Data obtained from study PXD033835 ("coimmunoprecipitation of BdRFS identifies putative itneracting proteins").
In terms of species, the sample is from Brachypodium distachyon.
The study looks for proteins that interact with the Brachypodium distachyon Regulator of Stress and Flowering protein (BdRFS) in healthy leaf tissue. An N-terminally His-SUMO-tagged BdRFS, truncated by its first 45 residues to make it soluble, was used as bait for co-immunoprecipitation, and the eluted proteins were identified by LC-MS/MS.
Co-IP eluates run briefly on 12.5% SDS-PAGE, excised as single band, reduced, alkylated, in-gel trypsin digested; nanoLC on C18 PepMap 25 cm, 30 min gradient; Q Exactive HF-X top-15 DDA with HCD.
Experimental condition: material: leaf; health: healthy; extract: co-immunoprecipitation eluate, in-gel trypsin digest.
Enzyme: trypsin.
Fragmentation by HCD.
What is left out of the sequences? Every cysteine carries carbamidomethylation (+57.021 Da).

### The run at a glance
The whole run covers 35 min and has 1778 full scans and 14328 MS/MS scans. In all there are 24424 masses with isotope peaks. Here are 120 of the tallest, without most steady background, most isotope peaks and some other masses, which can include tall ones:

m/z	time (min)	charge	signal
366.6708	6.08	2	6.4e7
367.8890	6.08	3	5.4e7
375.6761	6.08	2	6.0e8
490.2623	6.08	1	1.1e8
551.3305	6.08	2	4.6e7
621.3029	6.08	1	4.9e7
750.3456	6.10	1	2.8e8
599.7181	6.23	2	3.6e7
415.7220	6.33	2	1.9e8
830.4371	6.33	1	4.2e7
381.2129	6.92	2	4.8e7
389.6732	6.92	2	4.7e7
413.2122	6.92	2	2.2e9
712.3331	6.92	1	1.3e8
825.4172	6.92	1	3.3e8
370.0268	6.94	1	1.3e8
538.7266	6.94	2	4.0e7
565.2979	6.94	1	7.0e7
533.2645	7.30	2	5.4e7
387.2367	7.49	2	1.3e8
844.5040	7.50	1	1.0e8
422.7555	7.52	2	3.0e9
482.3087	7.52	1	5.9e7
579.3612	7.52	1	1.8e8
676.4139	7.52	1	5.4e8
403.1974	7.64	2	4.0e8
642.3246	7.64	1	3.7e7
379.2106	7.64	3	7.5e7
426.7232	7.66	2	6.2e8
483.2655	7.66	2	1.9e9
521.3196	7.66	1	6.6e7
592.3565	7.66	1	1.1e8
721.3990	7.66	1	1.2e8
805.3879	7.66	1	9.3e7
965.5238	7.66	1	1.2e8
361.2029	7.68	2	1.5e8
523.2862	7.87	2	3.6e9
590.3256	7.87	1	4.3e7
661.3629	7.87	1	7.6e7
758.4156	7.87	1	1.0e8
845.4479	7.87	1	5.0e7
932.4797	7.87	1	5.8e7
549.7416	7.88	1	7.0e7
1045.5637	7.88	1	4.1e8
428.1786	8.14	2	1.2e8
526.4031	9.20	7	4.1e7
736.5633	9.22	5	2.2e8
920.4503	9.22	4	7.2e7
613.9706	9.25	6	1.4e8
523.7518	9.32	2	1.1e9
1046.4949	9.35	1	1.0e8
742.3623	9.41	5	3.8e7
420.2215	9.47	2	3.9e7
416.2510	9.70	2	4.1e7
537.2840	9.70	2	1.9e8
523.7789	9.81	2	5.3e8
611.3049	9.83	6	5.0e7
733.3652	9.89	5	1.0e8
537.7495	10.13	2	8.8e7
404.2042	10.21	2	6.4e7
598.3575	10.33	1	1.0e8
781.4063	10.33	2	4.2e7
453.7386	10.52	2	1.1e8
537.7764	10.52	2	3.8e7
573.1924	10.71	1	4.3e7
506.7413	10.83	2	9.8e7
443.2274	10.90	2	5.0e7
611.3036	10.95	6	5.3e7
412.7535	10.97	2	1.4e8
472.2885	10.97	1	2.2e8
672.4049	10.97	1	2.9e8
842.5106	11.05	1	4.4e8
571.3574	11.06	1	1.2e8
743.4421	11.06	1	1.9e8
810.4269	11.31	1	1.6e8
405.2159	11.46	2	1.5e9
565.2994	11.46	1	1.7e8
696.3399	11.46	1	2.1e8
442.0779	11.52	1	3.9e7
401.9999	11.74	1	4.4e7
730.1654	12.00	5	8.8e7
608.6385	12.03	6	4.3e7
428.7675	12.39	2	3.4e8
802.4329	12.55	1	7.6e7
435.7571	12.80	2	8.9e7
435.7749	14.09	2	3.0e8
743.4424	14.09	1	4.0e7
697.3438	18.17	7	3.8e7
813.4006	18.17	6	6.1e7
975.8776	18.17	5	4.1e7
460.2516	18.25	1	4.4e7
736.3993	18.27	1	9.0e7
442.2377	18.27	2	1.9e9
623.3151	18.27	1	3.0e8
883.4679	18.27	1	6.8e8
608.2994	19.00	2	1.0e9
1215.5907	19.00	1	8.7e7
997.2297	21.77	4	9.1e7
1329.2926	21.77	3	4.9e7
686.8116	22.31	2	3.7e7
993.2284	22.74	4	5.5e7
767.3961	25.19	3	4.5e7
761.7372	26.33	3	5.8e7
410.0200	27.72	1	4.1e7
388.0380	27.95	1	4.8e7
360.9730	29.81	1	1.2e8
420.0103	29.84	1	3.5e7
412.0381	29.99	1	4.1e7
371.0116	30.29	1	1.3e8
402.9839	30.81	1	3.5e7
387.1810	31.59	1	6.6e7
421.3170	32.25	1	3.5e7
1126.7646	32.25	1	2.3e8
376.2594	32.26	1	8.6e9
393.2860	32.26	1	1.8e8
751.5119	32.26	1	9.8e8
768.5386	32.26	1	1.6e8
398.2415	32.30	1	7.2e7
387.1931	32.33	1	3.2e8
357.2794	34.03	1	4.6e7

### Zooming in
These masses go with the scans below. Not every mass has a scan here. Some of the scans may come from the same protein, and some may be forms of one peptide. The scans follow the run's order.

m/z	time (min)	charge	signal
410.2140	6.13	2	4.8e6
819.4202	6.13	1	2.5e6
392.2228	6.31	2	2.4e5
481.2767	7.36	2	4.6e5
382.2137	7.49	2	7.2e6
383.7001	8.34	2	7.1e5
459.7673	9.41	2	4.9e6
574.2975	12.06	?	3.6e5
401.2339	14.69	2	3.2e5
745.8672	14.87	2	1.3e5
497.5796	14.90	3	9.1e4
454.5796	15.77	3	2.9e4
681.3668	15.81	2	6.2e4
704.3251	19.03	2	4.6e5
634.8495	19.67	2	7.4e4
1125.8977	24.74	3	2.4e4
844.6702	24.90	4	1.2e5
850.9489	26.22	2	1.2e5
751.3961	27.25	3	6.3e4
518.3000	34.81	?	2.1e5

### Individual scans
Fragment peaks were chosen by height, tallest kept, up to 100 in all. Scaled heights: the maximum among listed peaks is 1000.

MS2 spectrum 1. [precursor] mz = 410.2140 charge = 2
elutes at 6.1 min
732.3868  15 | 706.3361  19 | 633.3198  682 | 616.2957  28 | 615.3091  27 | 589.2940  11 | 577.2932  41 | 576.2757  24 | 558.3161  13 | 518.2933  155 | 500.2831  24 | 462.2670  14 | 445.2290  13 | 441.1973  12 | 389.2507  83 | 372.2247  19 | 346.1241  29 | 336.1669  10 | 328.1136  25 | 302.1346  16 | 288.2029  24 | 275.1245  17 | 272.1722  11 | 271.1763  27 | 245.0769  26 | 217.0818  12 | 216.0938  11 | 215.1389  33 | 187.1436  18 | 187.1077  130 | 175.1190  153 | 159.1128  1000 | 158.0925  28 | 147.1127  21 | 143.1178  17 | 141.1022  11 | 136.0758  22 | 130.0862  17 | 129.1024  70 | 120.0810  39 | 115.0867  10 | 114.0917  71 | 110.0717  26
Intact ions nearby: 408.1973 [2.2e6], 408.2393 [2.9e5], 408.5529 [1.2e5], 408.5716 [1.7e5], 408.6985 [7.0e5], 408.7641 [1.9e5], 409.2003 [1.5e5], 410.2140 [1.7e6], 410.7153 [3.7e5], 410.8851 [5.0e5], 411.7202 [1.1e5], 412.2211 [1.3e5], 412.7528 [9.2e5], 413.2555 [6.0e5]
Interpreted peaks:
ion	m/z
y1-NH3	158.0925
a2	159.1128
y1	175.1190
b2	187.1077
int(TL-CO)	187.1436
int(TL)	215.1389
int(DE-CO)	217.0818
int(DE)	245.0769
y2-NH3	271.1763
y2	288.2029
b3	302.1346
int(DET-H2O)	328.1136
int(DET)	346.1241
y3-NH3	372.2247
y3	389.2507
y4-H2O	500.2831
y4	518.2933
y5-H2O	615.3091
y5-NH3	616.2957
y5	633.3198
y6	732.3868
Proposed sequence: SVDETLR
Match probability: 99%
Other candidates: none

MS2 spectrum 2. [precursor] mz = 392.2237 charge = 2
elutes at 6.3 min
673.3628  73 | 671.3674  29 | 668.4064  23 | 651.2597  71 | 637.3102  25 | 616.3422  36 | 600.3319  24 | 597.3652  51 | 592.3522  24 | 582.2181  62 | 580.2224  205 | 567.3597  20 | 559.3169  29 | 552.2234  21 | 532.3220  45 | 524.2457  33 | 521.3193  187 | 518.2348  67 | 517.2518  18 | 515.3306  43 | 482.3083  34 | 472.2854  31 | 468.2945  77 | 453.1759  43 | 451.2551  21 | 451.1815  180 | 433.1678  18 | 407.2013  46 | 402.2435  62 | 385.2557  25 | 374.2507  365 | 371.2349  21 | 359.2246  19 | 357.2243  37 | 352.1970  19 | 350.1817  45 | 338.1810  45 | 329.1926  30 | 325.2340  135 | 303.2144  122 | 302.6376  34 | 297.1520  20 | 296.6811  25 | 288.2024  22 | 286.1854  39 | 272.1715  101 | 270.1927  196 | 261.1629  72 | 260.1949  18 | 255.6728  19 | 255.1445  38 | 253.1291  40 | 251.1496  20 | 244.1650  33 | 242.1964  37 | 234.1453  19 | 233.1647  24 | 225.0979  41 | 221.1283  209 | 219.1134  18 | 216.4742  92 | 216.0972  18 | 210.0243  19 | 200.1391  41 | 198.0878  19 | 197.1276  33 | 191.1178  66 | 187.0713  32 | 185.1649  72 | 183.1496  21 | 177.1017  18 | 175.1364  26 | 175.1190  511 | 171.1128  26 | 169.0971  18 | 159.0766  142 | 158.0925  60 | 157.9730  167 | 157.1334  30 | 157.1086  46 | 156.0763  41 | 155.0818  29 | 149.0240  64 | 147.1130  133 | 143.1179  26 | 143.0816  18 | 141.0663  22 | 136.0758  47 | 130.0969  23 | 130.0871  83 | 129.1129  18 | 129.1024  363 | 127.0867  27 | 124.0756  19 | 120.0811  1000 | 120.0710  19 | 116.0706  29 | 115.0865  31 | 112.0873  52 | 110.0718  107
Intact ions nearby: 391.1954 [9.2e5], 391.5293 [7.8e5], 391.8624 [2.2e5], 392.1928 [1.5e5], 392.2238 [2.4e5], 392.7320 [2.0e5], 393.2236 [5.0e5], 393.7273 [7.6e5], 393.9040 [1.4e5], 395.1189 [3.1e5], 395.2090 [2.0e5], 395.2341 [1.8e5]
Interpreted peaks:
ion	m/z
imm H	110.0718
y1-H2O	129.1024
y1-NH3	130.0871
y1	147.1130
a2	159.0766
b2	187.0713
y4^2	255.6728
y2	260.1949
b5	524.2457
y5	597.3652
y6	668.4064
Proposed sequence: N[Deamidated]ASHLLK
Match probability: 45%
Other candidates: other 55%

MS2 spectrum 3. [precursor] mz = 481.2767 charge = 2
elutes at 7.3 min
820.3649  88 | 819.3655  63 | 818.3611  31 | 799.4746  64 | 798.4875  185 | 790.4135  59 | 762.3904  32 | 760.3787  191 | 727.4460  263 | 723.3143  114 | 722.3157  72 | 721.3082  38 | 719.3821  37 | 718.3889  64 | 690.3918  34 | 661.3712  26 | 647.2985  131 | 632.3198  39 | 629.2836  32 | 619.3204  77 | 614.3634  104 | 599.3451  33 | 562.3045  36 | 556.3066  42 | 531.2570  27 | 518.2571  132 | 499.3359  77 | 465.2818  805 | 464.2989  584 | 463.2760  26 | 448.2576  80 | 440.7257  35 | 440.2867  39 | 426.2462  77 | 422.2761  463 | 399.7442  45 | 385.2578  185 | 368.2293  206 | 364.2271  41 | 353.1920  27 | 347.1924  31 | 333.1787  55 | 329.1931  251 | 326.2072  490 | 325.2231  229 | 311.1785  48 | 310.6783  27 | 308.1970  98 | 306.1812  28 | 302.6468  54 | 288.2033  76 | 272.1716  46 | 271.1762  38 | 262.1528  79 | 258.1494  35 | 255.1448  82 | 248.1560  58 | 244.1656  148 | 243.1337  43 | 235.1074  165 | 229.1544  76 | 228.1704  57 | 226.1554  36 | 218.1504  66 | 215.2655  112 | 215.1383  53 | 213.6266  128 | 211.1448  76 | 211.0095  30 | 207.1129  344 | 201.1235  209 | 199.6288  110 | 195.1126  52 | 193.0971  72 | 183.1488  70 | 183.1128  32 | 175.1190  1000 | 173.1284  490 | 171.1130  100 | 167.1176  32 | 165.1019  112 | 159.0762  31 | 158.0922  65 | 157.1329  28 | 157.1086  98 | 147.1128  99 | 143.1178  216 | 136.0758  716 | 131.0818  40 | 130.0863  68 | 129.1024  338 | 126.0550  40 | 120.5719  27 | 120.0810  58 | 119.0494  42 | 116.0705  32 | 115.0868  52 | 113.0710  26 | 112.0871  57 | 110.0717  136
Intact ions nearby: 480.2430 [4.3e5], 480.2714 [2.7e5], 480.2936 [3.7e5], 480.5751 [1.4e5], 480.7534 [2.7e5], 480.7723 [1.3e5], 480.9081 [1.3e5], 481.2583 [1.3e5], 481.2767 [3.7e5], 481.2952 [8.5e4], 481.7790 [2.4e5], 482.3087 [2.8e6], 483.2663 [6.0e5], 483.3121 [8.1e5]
Interpreted peaks:
ion	m/z
imm R-NH3	112.0871
y1-H2O	129.1024
y1-NH3	130.0863
imm Y	136.0758
y1	147.1128
a2	207.1129
y2-H2O	226.1554
b2	235.1074
y2	244.1656
y3-H2O	325.2231
y3-NH3	326.2072
y6^2	364.2271
y7^2	399.7442
y4	499.3359
y5	614.3634
b5	619.3204
a6	690.3918
b6	718.3889
y6	727.4460
y7	798.4875
Proposed sequence: YALDRVPK
Match probability: 99%
Other candidates: none

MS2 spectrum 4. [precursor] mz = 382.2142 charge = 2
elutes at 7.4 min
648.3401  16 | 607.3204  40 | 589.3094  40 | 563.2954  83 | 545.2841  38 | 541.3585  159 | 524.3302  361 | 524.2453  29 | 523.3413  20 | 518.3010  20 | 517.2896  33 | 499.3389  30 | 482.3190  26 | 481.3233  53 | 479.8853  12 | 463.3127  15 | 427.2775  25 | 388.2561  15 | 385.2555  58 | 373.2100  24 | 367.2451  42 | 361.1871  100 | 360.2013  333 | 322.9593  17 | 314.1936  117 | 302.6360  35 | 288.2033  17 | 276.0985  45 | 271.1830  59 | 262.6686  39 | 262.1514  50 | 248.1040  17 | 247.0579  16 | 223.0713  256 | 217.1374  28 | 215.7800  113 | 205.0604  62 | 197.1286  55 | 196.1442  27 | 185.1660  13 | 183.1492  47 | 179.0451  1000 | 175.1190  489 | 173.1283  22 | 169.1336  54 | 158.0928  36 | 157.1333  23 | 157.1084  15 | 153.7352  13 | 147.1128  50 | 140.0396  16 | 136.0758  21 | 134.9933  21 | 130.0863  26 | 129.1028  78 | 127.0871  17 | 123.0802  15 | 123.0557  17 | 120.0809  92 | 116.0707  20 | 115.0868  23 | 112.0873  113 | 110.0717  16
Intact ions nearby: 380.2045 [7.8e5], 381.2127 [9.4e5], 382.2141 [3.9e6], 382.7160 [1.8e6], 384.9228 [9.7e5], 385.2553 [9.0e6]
Interpreted peaks: none
Proposed sequence: no confident match

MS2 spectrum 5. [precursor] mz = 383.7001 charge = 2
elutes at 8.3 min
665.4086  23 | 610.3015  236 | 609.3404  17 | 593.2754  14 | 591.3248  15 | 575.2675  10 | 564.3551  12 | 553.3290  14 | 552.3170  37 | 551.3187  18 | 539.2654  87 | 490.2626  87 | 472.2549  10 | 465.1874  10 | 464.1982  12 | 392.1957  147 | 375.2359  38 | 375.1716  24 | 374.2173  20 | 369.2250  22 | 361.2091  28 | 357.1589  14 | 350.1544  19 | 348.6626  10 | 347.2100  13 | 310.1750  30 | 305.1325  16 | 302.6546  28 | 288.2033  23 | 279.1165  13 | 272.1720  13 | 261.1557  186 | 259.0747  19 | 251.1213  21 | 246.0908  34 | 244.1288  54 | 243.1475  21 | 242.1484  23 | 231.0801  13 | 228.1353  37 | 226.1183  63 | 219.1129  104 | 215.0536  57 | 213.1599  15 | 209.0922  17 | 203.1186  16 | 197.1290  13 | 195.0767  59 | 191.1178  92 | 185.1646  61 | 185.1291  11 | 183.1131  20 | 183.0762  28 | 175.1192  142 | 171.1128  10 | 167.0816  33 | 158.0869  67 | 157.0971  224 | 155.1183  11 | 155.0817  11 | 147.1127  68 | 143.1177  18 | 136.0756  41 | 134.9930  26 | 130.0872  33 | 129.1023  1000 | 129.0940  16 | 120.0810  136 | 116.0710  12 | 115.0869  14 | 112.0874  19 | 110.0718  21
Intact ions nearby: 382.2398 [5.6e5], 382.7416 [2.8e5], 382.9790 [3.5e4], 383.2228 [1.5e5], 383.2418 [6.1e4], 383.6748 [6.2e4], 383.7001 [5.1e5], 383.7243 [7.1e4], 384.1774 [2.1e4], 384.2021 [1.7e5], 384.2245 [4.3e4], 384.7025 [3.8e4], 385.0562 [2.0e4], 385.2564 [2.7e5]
Interpreted peaks:
ion	m/z
imm F	120.0810
a2	129.1023
y1-NH3	130.0872
int(VA-CO)	143.1177
y1	147.1127
b2	157.0971
int(VA)	171.1128
int(AF-CO)	191.1178
int(AF)	219.1129
b3	228.1353
y2-H2O	243.1475
y2-NH3	244.1288
int(MN)	246.0908
int(FM-CO)	251.1213
y2	261.1557
int(FM)	279.1165
int(AFM)	350.1544
y3-NH3	375.1716
y3	392.1957
int(AFMN)	464.1982
y4	539.2654
y5-NH3	593.2754
y5	610.3015
Proposed sequence: GVAFMNK
Match probability: 95%
Other candidates: none

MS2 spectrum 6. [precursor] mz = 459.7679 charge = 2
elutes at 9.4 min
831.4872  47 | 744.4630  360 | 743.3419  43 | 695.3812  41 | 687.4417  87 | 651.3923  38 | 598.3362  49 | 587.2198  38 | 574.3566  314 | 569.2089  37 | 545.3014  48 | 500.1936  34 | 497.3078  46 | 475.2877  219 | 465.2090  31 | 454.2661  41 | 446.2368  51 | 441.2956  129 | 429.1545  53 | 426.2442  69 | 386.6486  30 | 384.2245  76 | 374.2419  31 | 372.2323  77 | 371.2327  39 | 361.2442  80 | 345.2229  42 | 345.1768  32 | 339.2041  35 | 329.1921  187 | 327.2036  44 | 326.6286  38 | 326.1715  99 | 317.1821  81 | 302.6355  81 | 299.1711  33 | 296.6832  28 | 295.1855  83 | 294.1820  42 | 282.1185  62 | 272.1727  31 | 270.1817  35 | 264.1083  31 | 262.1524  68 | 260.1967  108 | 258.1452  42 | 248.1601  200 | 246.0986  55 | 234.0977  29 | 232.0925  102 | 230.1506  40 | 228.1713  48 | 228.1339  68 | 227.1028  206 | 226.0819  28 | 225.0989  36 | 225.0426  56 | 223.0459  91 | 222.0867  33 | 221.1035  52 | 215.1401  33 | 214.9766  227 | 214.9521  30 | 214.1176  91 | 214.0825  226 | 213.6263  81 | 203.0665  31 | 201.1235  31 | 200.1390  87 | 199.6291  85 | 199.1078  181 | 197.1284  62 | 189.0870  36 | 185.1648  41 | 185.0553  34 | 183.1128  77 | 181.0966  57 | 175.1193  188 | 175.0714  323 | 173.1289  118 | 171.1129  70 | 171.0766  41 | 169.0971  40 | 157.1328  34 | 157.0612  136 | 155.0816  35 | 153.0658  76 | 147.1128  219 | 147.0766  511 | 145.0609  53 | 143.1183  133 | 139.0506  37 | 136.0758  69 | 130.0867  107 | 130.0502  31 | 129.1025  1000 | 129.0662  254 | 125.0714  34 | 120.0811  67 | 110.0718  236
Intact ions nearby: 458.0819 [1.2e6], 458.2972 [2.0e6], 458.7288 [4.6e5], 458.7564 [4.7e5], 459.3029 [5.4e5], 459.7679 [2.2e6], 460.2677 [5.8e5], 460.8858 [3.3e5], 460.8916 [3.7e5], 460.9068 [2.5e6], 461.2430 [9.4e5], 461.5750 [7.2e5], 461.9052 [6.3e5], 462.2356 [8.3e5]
Interpreted peaks:
ion	m/z
y1-H2O	129.1025
y1-NH3	130.0867
y1	147.1128
a2	189.0870
y2	260.1967
a3	317.1821
b3	345.1768
y3	374.2419
y4	475.2877
y5	574.3566
y7	831.4872
Proposed sequence: SEKVTNLK
Match probability: 85%
Other candidates: other 15%

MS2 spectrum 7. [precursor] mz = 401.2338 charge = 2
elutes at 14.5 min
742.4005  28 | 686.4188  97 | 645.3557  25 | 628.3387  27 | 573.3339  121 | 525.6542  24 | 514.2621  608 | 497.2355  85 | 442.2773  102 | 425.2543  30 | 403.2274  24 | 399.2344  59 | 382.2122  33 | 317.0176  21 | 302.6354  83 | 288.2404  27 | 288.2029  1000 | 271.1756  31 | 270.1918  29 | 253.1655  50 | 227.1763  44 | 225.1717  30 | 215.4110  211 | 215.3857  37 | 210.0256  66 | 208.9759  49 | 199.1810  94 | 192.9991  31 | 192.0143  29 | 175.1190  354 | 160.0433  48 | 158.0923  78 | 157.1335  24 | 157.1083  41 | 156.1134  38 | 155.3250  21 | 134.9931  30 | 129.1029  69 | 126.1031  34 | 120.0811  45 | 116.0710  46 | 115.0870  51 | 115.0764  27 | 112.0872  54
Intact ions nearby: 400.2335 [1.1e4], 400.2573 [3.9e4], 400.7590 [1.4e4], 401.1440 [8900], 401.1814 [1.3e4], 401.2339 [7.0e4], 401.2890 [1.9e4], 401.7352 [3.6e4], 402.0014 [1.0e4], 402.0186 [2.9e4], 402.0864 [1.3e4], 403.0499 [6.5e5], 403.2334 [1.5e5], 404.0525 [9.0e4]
Interpreted peaks: none
Proposed sequence: no reliable match

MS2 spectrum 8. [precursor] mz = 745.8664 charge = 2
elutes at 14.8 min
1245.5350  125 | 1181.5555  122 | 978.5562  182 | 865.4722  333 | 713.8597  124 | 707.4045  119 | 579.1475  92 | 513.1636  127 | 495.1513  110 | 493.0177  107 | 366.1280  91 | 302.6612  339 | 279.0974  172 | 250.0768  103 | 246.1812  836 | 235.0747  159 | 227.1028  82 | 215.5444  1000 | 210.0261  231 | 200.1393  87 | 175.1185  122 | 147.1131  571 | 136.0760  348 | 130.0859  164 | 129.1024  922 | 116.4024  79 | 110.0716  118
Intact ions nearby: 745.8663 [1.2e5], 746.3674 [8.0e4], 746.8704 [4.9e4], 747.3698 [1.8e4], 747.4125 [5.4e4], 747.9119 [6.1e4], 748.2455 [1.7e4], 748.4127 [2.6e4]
Interpreted peaks:
ion	m/z
y1-H2O	129.1024
y1-NH3	130.0859
imm Y	136.0760
y1	147.1131
int(KA)	200.1393
int(SM[Oxidation])	235.0747
y2	246.1812
b2	279.0974
b3	366.1280
b4-H2O	495.1513
b4	513.1636
y6	707.4045
parent-CH4SO^2	713.8597
y8	865.4722
y9	978.5562
b11	1245.5350
Proposed sequence: YDSM[Oxidation]LGTFKADVK
Match probability: 99%
Other candidates: none

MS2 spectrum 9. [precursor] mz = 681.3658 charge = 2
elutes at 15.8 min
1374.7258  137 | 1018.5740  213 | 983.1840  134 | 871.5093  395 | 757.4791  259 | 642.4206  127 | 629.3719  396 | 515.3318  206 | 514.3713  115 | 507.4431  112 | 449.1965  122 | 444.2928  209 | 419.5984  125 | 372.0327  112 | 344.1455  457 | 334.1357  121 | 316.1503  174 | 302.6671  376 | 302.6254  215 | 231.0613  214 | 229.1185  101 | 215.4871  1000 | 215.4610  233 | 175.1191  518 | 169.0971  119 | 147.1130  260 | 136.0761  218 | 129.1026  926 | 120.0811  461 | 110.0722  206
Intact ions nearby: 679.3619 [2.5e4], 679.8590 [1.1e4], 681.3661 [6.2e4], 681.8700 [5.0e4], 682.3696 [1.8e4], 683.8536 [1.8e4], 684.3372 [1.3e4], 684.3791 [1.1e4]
Interpreted peaks:
ion	m/z
imm F	120.0811
y1	175.1191
int(DL)	229.1185
b2	231.0613
a3	316.1503
b3	344.1455
y4	444.2928
y5	515.3318
y6	629.3719
y7	757.4791
y8	871.5093
y9	1018.5740
Proposed sequence: DDLFNKNAGIVR
Match probability: 99%
Other candidates: none

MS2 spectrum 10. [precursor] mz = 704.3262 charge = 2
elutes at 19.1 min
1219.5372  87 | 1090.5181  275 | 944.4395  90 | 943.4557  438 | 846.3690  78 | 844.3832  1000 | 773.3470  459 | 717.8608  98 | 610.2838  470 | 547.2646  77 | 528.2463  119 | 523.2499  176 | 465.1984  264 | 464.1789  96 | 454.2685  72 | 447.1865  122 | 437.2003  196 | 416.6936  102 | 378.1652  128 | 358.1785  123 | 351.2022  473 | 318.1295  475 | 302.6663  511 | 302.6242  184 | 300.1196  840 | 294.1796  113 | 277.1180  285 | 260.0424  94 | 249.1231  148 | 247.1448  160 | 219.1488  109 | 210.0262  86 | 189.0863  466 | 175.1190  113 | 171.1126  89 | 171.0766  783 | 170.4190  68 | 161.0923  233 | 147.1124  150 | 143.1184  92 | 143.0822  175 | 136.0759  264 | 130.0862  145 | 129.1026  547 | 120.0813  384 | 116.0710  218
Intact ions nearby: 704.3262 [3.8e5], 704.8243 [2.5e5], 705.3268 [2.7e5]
Interpreted peaks:
ion	m/z
imm F	120.0813
y1-H2O	129.1026
y1-NH3	130.0862
imm Y	136.0759
int(VA-CO)	143.1184
y1	147.1124
a2	161.0923
b2-H2O	171.0766
int(VA)	171.1126
b2	189.0863
int(FV-CO)	219.1488
int(FV)	247.1448
int(EF-CO)	249.1231
int(EF)	277.1180
y2	294.1796
b3-H2O	300.1196
b3	318.1295
y3	351.2022
int(TEF)	378.1652
a4	437.2003
b4-H2O	447.1865
b4	465.1984
y5	523.2499
y6	610.2838
y7	773.3470
y8	844.3832
y9	943.4557
y10	1090.5181
Proposed sequence: STEFVAYSGDGFK
Match probability: 99%
Other candidates: none

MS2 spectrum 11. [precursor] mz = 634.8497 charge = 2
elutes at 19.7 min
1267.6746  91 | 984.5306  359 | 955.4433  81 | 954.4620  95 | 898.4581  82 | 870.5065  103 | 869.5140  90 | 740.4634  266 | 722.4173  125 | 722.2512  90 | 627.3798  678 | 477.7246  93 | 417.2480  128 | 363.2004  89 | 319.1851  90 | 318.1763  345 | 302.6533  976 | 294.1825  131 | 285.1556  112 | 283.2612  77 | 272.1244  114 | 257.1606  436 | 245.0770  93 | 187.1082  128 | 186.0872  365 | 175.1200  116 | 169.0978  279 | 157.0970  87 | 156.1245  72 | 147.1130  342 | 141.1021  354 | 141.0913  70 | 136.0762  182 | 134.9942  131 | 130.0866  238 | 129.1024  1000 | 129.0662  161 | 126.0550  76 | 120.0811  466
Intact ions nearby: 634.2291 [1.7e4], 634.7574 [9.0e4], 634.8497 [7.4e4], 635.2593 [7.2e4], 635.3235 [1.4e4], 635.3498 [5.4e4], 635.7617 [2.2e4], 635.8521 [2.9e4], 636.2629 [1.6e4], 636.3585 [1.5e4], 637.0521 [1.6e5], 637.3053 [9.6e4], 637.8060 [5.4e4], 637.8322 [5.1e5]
Interpreted peaks:
ion	m/z
b2	129.0662
y1-H2O	129.1024
y1-NH3	130.0866
y1	147.1130
b3	186.0872
a4	257.1606
int(GVD)	272.1244
b4	285.1556
y3	318.1763
y4	417.2480
y6	627.3798
y7	740.4634
y8	869.5140
y9	984.5306
Proposed sequence: AGGVDELPLVGNK
Match probability: 99%
Other candidates: none

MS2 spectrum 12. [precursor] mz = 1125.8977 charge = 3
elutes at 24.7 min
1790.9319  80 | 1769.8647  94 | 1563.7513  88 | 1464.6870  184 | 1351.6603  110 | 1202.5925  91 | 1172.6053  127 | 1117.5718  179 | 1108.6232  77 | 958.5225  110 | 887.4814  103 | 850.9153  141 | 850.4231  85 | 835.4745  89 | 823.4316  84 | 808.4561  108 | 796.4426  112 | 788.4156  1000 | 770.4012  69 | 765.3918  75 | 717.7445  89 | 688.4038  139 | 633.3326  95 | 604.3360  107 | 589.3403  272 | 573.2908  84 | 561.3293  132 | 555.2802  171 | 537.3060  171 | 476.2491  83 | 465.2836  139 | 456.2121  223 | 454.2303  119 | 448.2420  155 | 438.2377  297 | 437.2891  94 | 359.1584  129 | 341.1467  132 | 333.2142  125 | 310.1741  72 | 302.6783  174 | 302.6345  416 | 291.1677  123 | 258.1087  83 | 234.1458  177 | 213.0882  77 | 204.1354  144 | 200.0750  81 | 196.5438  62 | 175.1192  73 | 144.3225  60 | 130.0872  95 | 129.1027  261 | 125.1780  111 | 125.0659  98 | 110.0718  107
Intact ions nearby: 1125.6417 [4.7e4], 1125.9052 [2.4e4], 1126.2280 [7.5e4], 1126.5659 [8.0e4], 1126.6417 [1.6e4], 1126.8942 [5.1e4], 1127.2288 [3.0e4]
Interpreted peaks:
ion	m/z
imm H	110.0718
y1-H2O	129.1027
y1-NH3	130.0872
y2	234.1458
b3	258.1087
y3	333.2142
b4-H2O	341.1467
b4	359.1584
y4	448.2420
b5-H2O	454.2303
int(PSGVD)	456.2121
b6-H2O	555.2802
b6	573.2908
y6	604.3360
y8-H2O	770.4012
y8	788.4156
b16^2	850.4231
y9	887.4814
y10	958.5225
y12	1202.5925
b13	1351.6603
y14	1464.6870
y15	1563.7513
Proposed sequence: AGETITFKNNAGFPHNIVFDEDAVPSGVDVSK
Match probability: 90%
Other candidates: none

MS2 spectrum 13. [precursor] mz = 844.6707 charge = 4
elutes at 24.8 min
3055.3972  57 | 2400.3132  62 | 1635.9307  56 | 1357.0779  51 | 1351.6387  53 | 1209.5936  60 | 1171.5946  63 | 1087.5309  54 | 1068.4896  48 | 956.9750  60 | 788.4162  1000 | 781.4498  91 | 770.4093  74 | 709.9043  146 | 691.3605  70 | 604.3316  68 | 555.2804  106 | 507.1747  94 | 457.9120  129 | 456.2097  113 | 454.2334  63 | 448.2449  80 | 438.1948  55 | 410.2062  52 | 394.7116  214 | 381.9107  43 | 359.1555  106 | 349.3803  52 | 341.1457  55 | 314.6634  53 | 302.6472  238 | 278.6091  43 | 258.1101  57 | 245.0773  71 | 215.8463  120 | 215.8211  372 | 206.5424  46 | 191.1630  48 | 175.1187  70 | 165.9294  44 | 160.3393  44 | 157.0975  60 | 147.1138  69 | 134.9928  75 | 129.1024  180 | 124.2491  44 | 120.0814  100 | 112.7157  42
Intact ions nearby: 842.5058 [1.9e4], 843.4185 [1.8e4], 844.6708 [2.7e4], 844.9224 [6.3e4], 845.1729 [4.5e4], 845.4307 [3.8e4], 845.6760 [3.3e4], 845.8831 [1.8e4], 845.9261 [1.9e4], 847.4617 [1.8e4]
The same neutral mass as scan 12, in a different charge state and at about the same time. Shared peaks include that scan's b3, b4, b13, y4, y6 and y8.
Interpreted peaks:
ion	m/z
imm F	120.0814
y1-H2O	129.1024
y1	147.1138
int(GV)	157.0975
int(DE)	245.0773
b3	258.1101
b4-H2O	341.1457
b4	359.1555
y8^2	394.7116
y4	448.2449
b5-H2O	454.2334
int(PSGVD)	456.2097
int(FDED)	507.1747
b6-H2O	555.2804
y6	604.3316
y7	691.3605
y8-H2O	770.4093
y8	788.4162
b20^2	1087.5309
b22^2	1209.5936
b13	1351.6387
Proposed sequence: AGETITFKNNAGFPHNIVFDEDAVPSGVDVSK
Match probability: 90%
Other candidates: none

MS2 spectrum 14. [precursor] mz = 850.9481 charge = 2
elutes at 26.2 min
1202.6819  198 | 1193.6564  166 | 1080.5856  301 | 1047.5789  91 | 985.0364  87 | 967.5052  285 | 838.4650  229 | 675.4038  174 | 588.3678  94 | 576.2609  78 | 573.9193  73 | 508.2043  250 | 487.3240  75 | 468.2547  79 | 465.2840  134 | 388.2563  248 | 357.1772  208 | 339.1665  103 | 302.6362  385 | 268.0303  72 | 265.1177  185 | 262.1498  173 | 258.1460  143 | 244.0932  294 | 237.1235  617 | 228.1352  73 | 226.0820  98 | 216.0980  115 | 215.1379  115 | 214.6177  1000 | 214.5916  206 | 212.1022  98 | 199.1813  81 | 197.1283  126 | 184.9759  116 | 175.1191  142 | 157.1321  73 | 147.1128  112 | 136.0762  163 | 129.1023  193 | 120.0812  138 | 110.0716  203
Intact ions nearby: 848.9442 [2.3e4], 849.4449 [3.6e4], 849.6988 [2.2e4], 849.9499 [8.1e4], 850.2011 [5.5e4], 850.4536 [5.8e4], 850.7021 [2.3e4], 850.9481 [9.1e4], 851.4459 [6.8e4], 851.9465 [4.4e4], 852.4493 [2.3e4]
Interpreted peaks:
ion	m/z
y1-H2O	129.1023
imm Y	136.0762
y1	147.1128
a2	237.1235
y2-NH3	258.1460
b2	265.1177
int(NEL-H2O)	339.1665
int(NEL)	357.1772
y3	388.2563
y4	487.3240
b4	508.2043
y5	588.3678
y6	675.4038
y7	838.4650
y8	967.5052
y9	1080.5856
y10	1193.6564
Proposed sequence: TYNELLEYSTVLQK
Match probability: 99%
Other candidates: none

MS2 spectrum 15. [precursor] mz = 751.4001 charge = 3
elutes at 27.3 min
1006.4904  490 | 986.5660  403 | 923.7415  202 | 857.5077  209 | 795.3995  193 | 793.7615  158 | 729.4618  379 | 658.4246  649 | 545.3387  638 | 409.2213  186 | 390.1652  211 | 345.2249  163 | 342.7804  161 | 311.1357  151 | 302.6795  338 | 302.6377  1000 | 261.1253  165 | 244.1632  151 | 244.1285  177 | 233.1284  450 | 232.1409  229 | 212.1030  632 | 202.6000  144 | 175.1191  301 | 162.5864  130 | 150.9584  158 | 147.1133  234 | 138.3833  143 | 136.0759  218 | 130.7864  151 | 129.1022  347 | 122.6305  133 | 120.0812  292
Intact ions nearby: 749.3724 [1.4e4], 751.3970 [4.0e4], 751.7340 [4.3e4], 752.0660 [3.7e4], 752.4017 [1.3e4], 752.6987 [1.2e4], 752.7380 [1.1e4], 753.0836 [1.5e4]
Interpreted peaks:
ion	m/z
imm Y	136.0759
y1	175.1191
int(PN)	212.1030
y2	232.1409
int(PY-CO)	233.1284
int(PY)	261.1253
y3	345.2249
int(PYE)	390.1652
b4	409.2213
y5	545.3387
y6	658.4246
y7	729.4618
b8	795.3995
y9	986.5660
b10	1006.4904
Proposed sequence: SLHAIN[Deamidated]GTPNPYEQAISIIGR
Match probability: 90%
Other candidates: none

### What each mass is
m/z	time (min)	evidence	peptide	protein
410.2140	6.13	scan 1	SVDETLR	2-Cys peroxiredoxin BAS1, chloroplastic (I1IXL1)
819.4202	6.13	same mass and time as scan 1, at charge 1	SVDETLR	2-Cys peroxiredoxin BAS1, chloroplastic (I1IXL1)
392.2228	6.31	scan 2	N[Deamidated]ASHLLK (only a guess)	Glyceraldehyde-3-phosphate dehydrogenase (A0A0Q3LKL4), if the peptide is right
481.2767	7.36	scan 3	YALDRVPK	Suppressor of forked domain-containing protein (I1GY59)
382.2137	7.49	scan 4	no label	-
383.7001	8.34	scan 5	GVAFMNK	Malate dehydrogenase (A0A0Q3GPP4)
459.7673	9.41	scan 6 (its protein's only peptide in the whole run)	SEKVTNLK	NB-ARC domain-containing protein (I1IMF5) (rests on one peptide)
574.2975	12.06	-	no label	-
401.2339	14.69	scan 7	no label	-
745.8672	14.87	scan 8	YDSM[Oxidation]LGTFKADVK	Glyceraldehyde-3-phosphate dehydrogenase (A0A0Q3LKL4)
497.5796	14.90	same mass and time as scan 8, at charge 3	YDSM[Oxidation]LGTFKADVK	Glyceraldehyde-3-phosphate dehydrogenase (A0A0Q3LKL4)
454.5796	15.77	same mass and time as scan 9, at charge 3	DDLFNKNAGIVR	Malate dehydrogenase (A0A0Q3GPP4)
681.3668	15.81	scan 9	DDLFNKNAGIVR	Malate dehydrogenase (A0A0Q3GPP4)
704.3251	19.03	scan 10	STEFVAYSGDGFK	23 kDa subunit of oxygen evolving system of photosystem II (I1H3Y8)
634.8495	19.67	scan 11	AGGVDELPLVGNK	a variant or close relative of 2-Cys peroxiredoxin BAS1, chloroplastic (I1IXL1)
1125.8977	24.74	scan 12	AGETITFKNNAGFPHNIVFDEDAVPSGVDVSK	Plastocyanin (I1H252)
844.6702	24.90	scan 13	AGETITFKNNAGFPHNIVFDEDAVPSGVDVSK	Plastocyanin (I1H252)
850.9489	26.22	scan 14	TYNELLEYSTVLQK	V-type proton ATPase subunit a (I1H7E4)
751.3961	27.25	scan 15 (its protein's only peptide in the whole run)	SLHAIN[Deamidated]GTPNPYEQAISIIGR	RING-type domain-containing protein (I1HVE9) (rests on one peptide)
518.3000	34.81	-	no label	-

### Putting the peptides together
- Scans 1 and 11: 2 peptides of 2-Cys peroxiredoxin BAS1, chloroplastic (LOC100842398, I1IXL1) or of its close relatives.
- Scans 5 and 9: 2 peptides of Malate dehydrogenase (LOC100841882, A0A0Q3GPP4). These scans cover residues 134-145 and 353-359 of its 359 residues.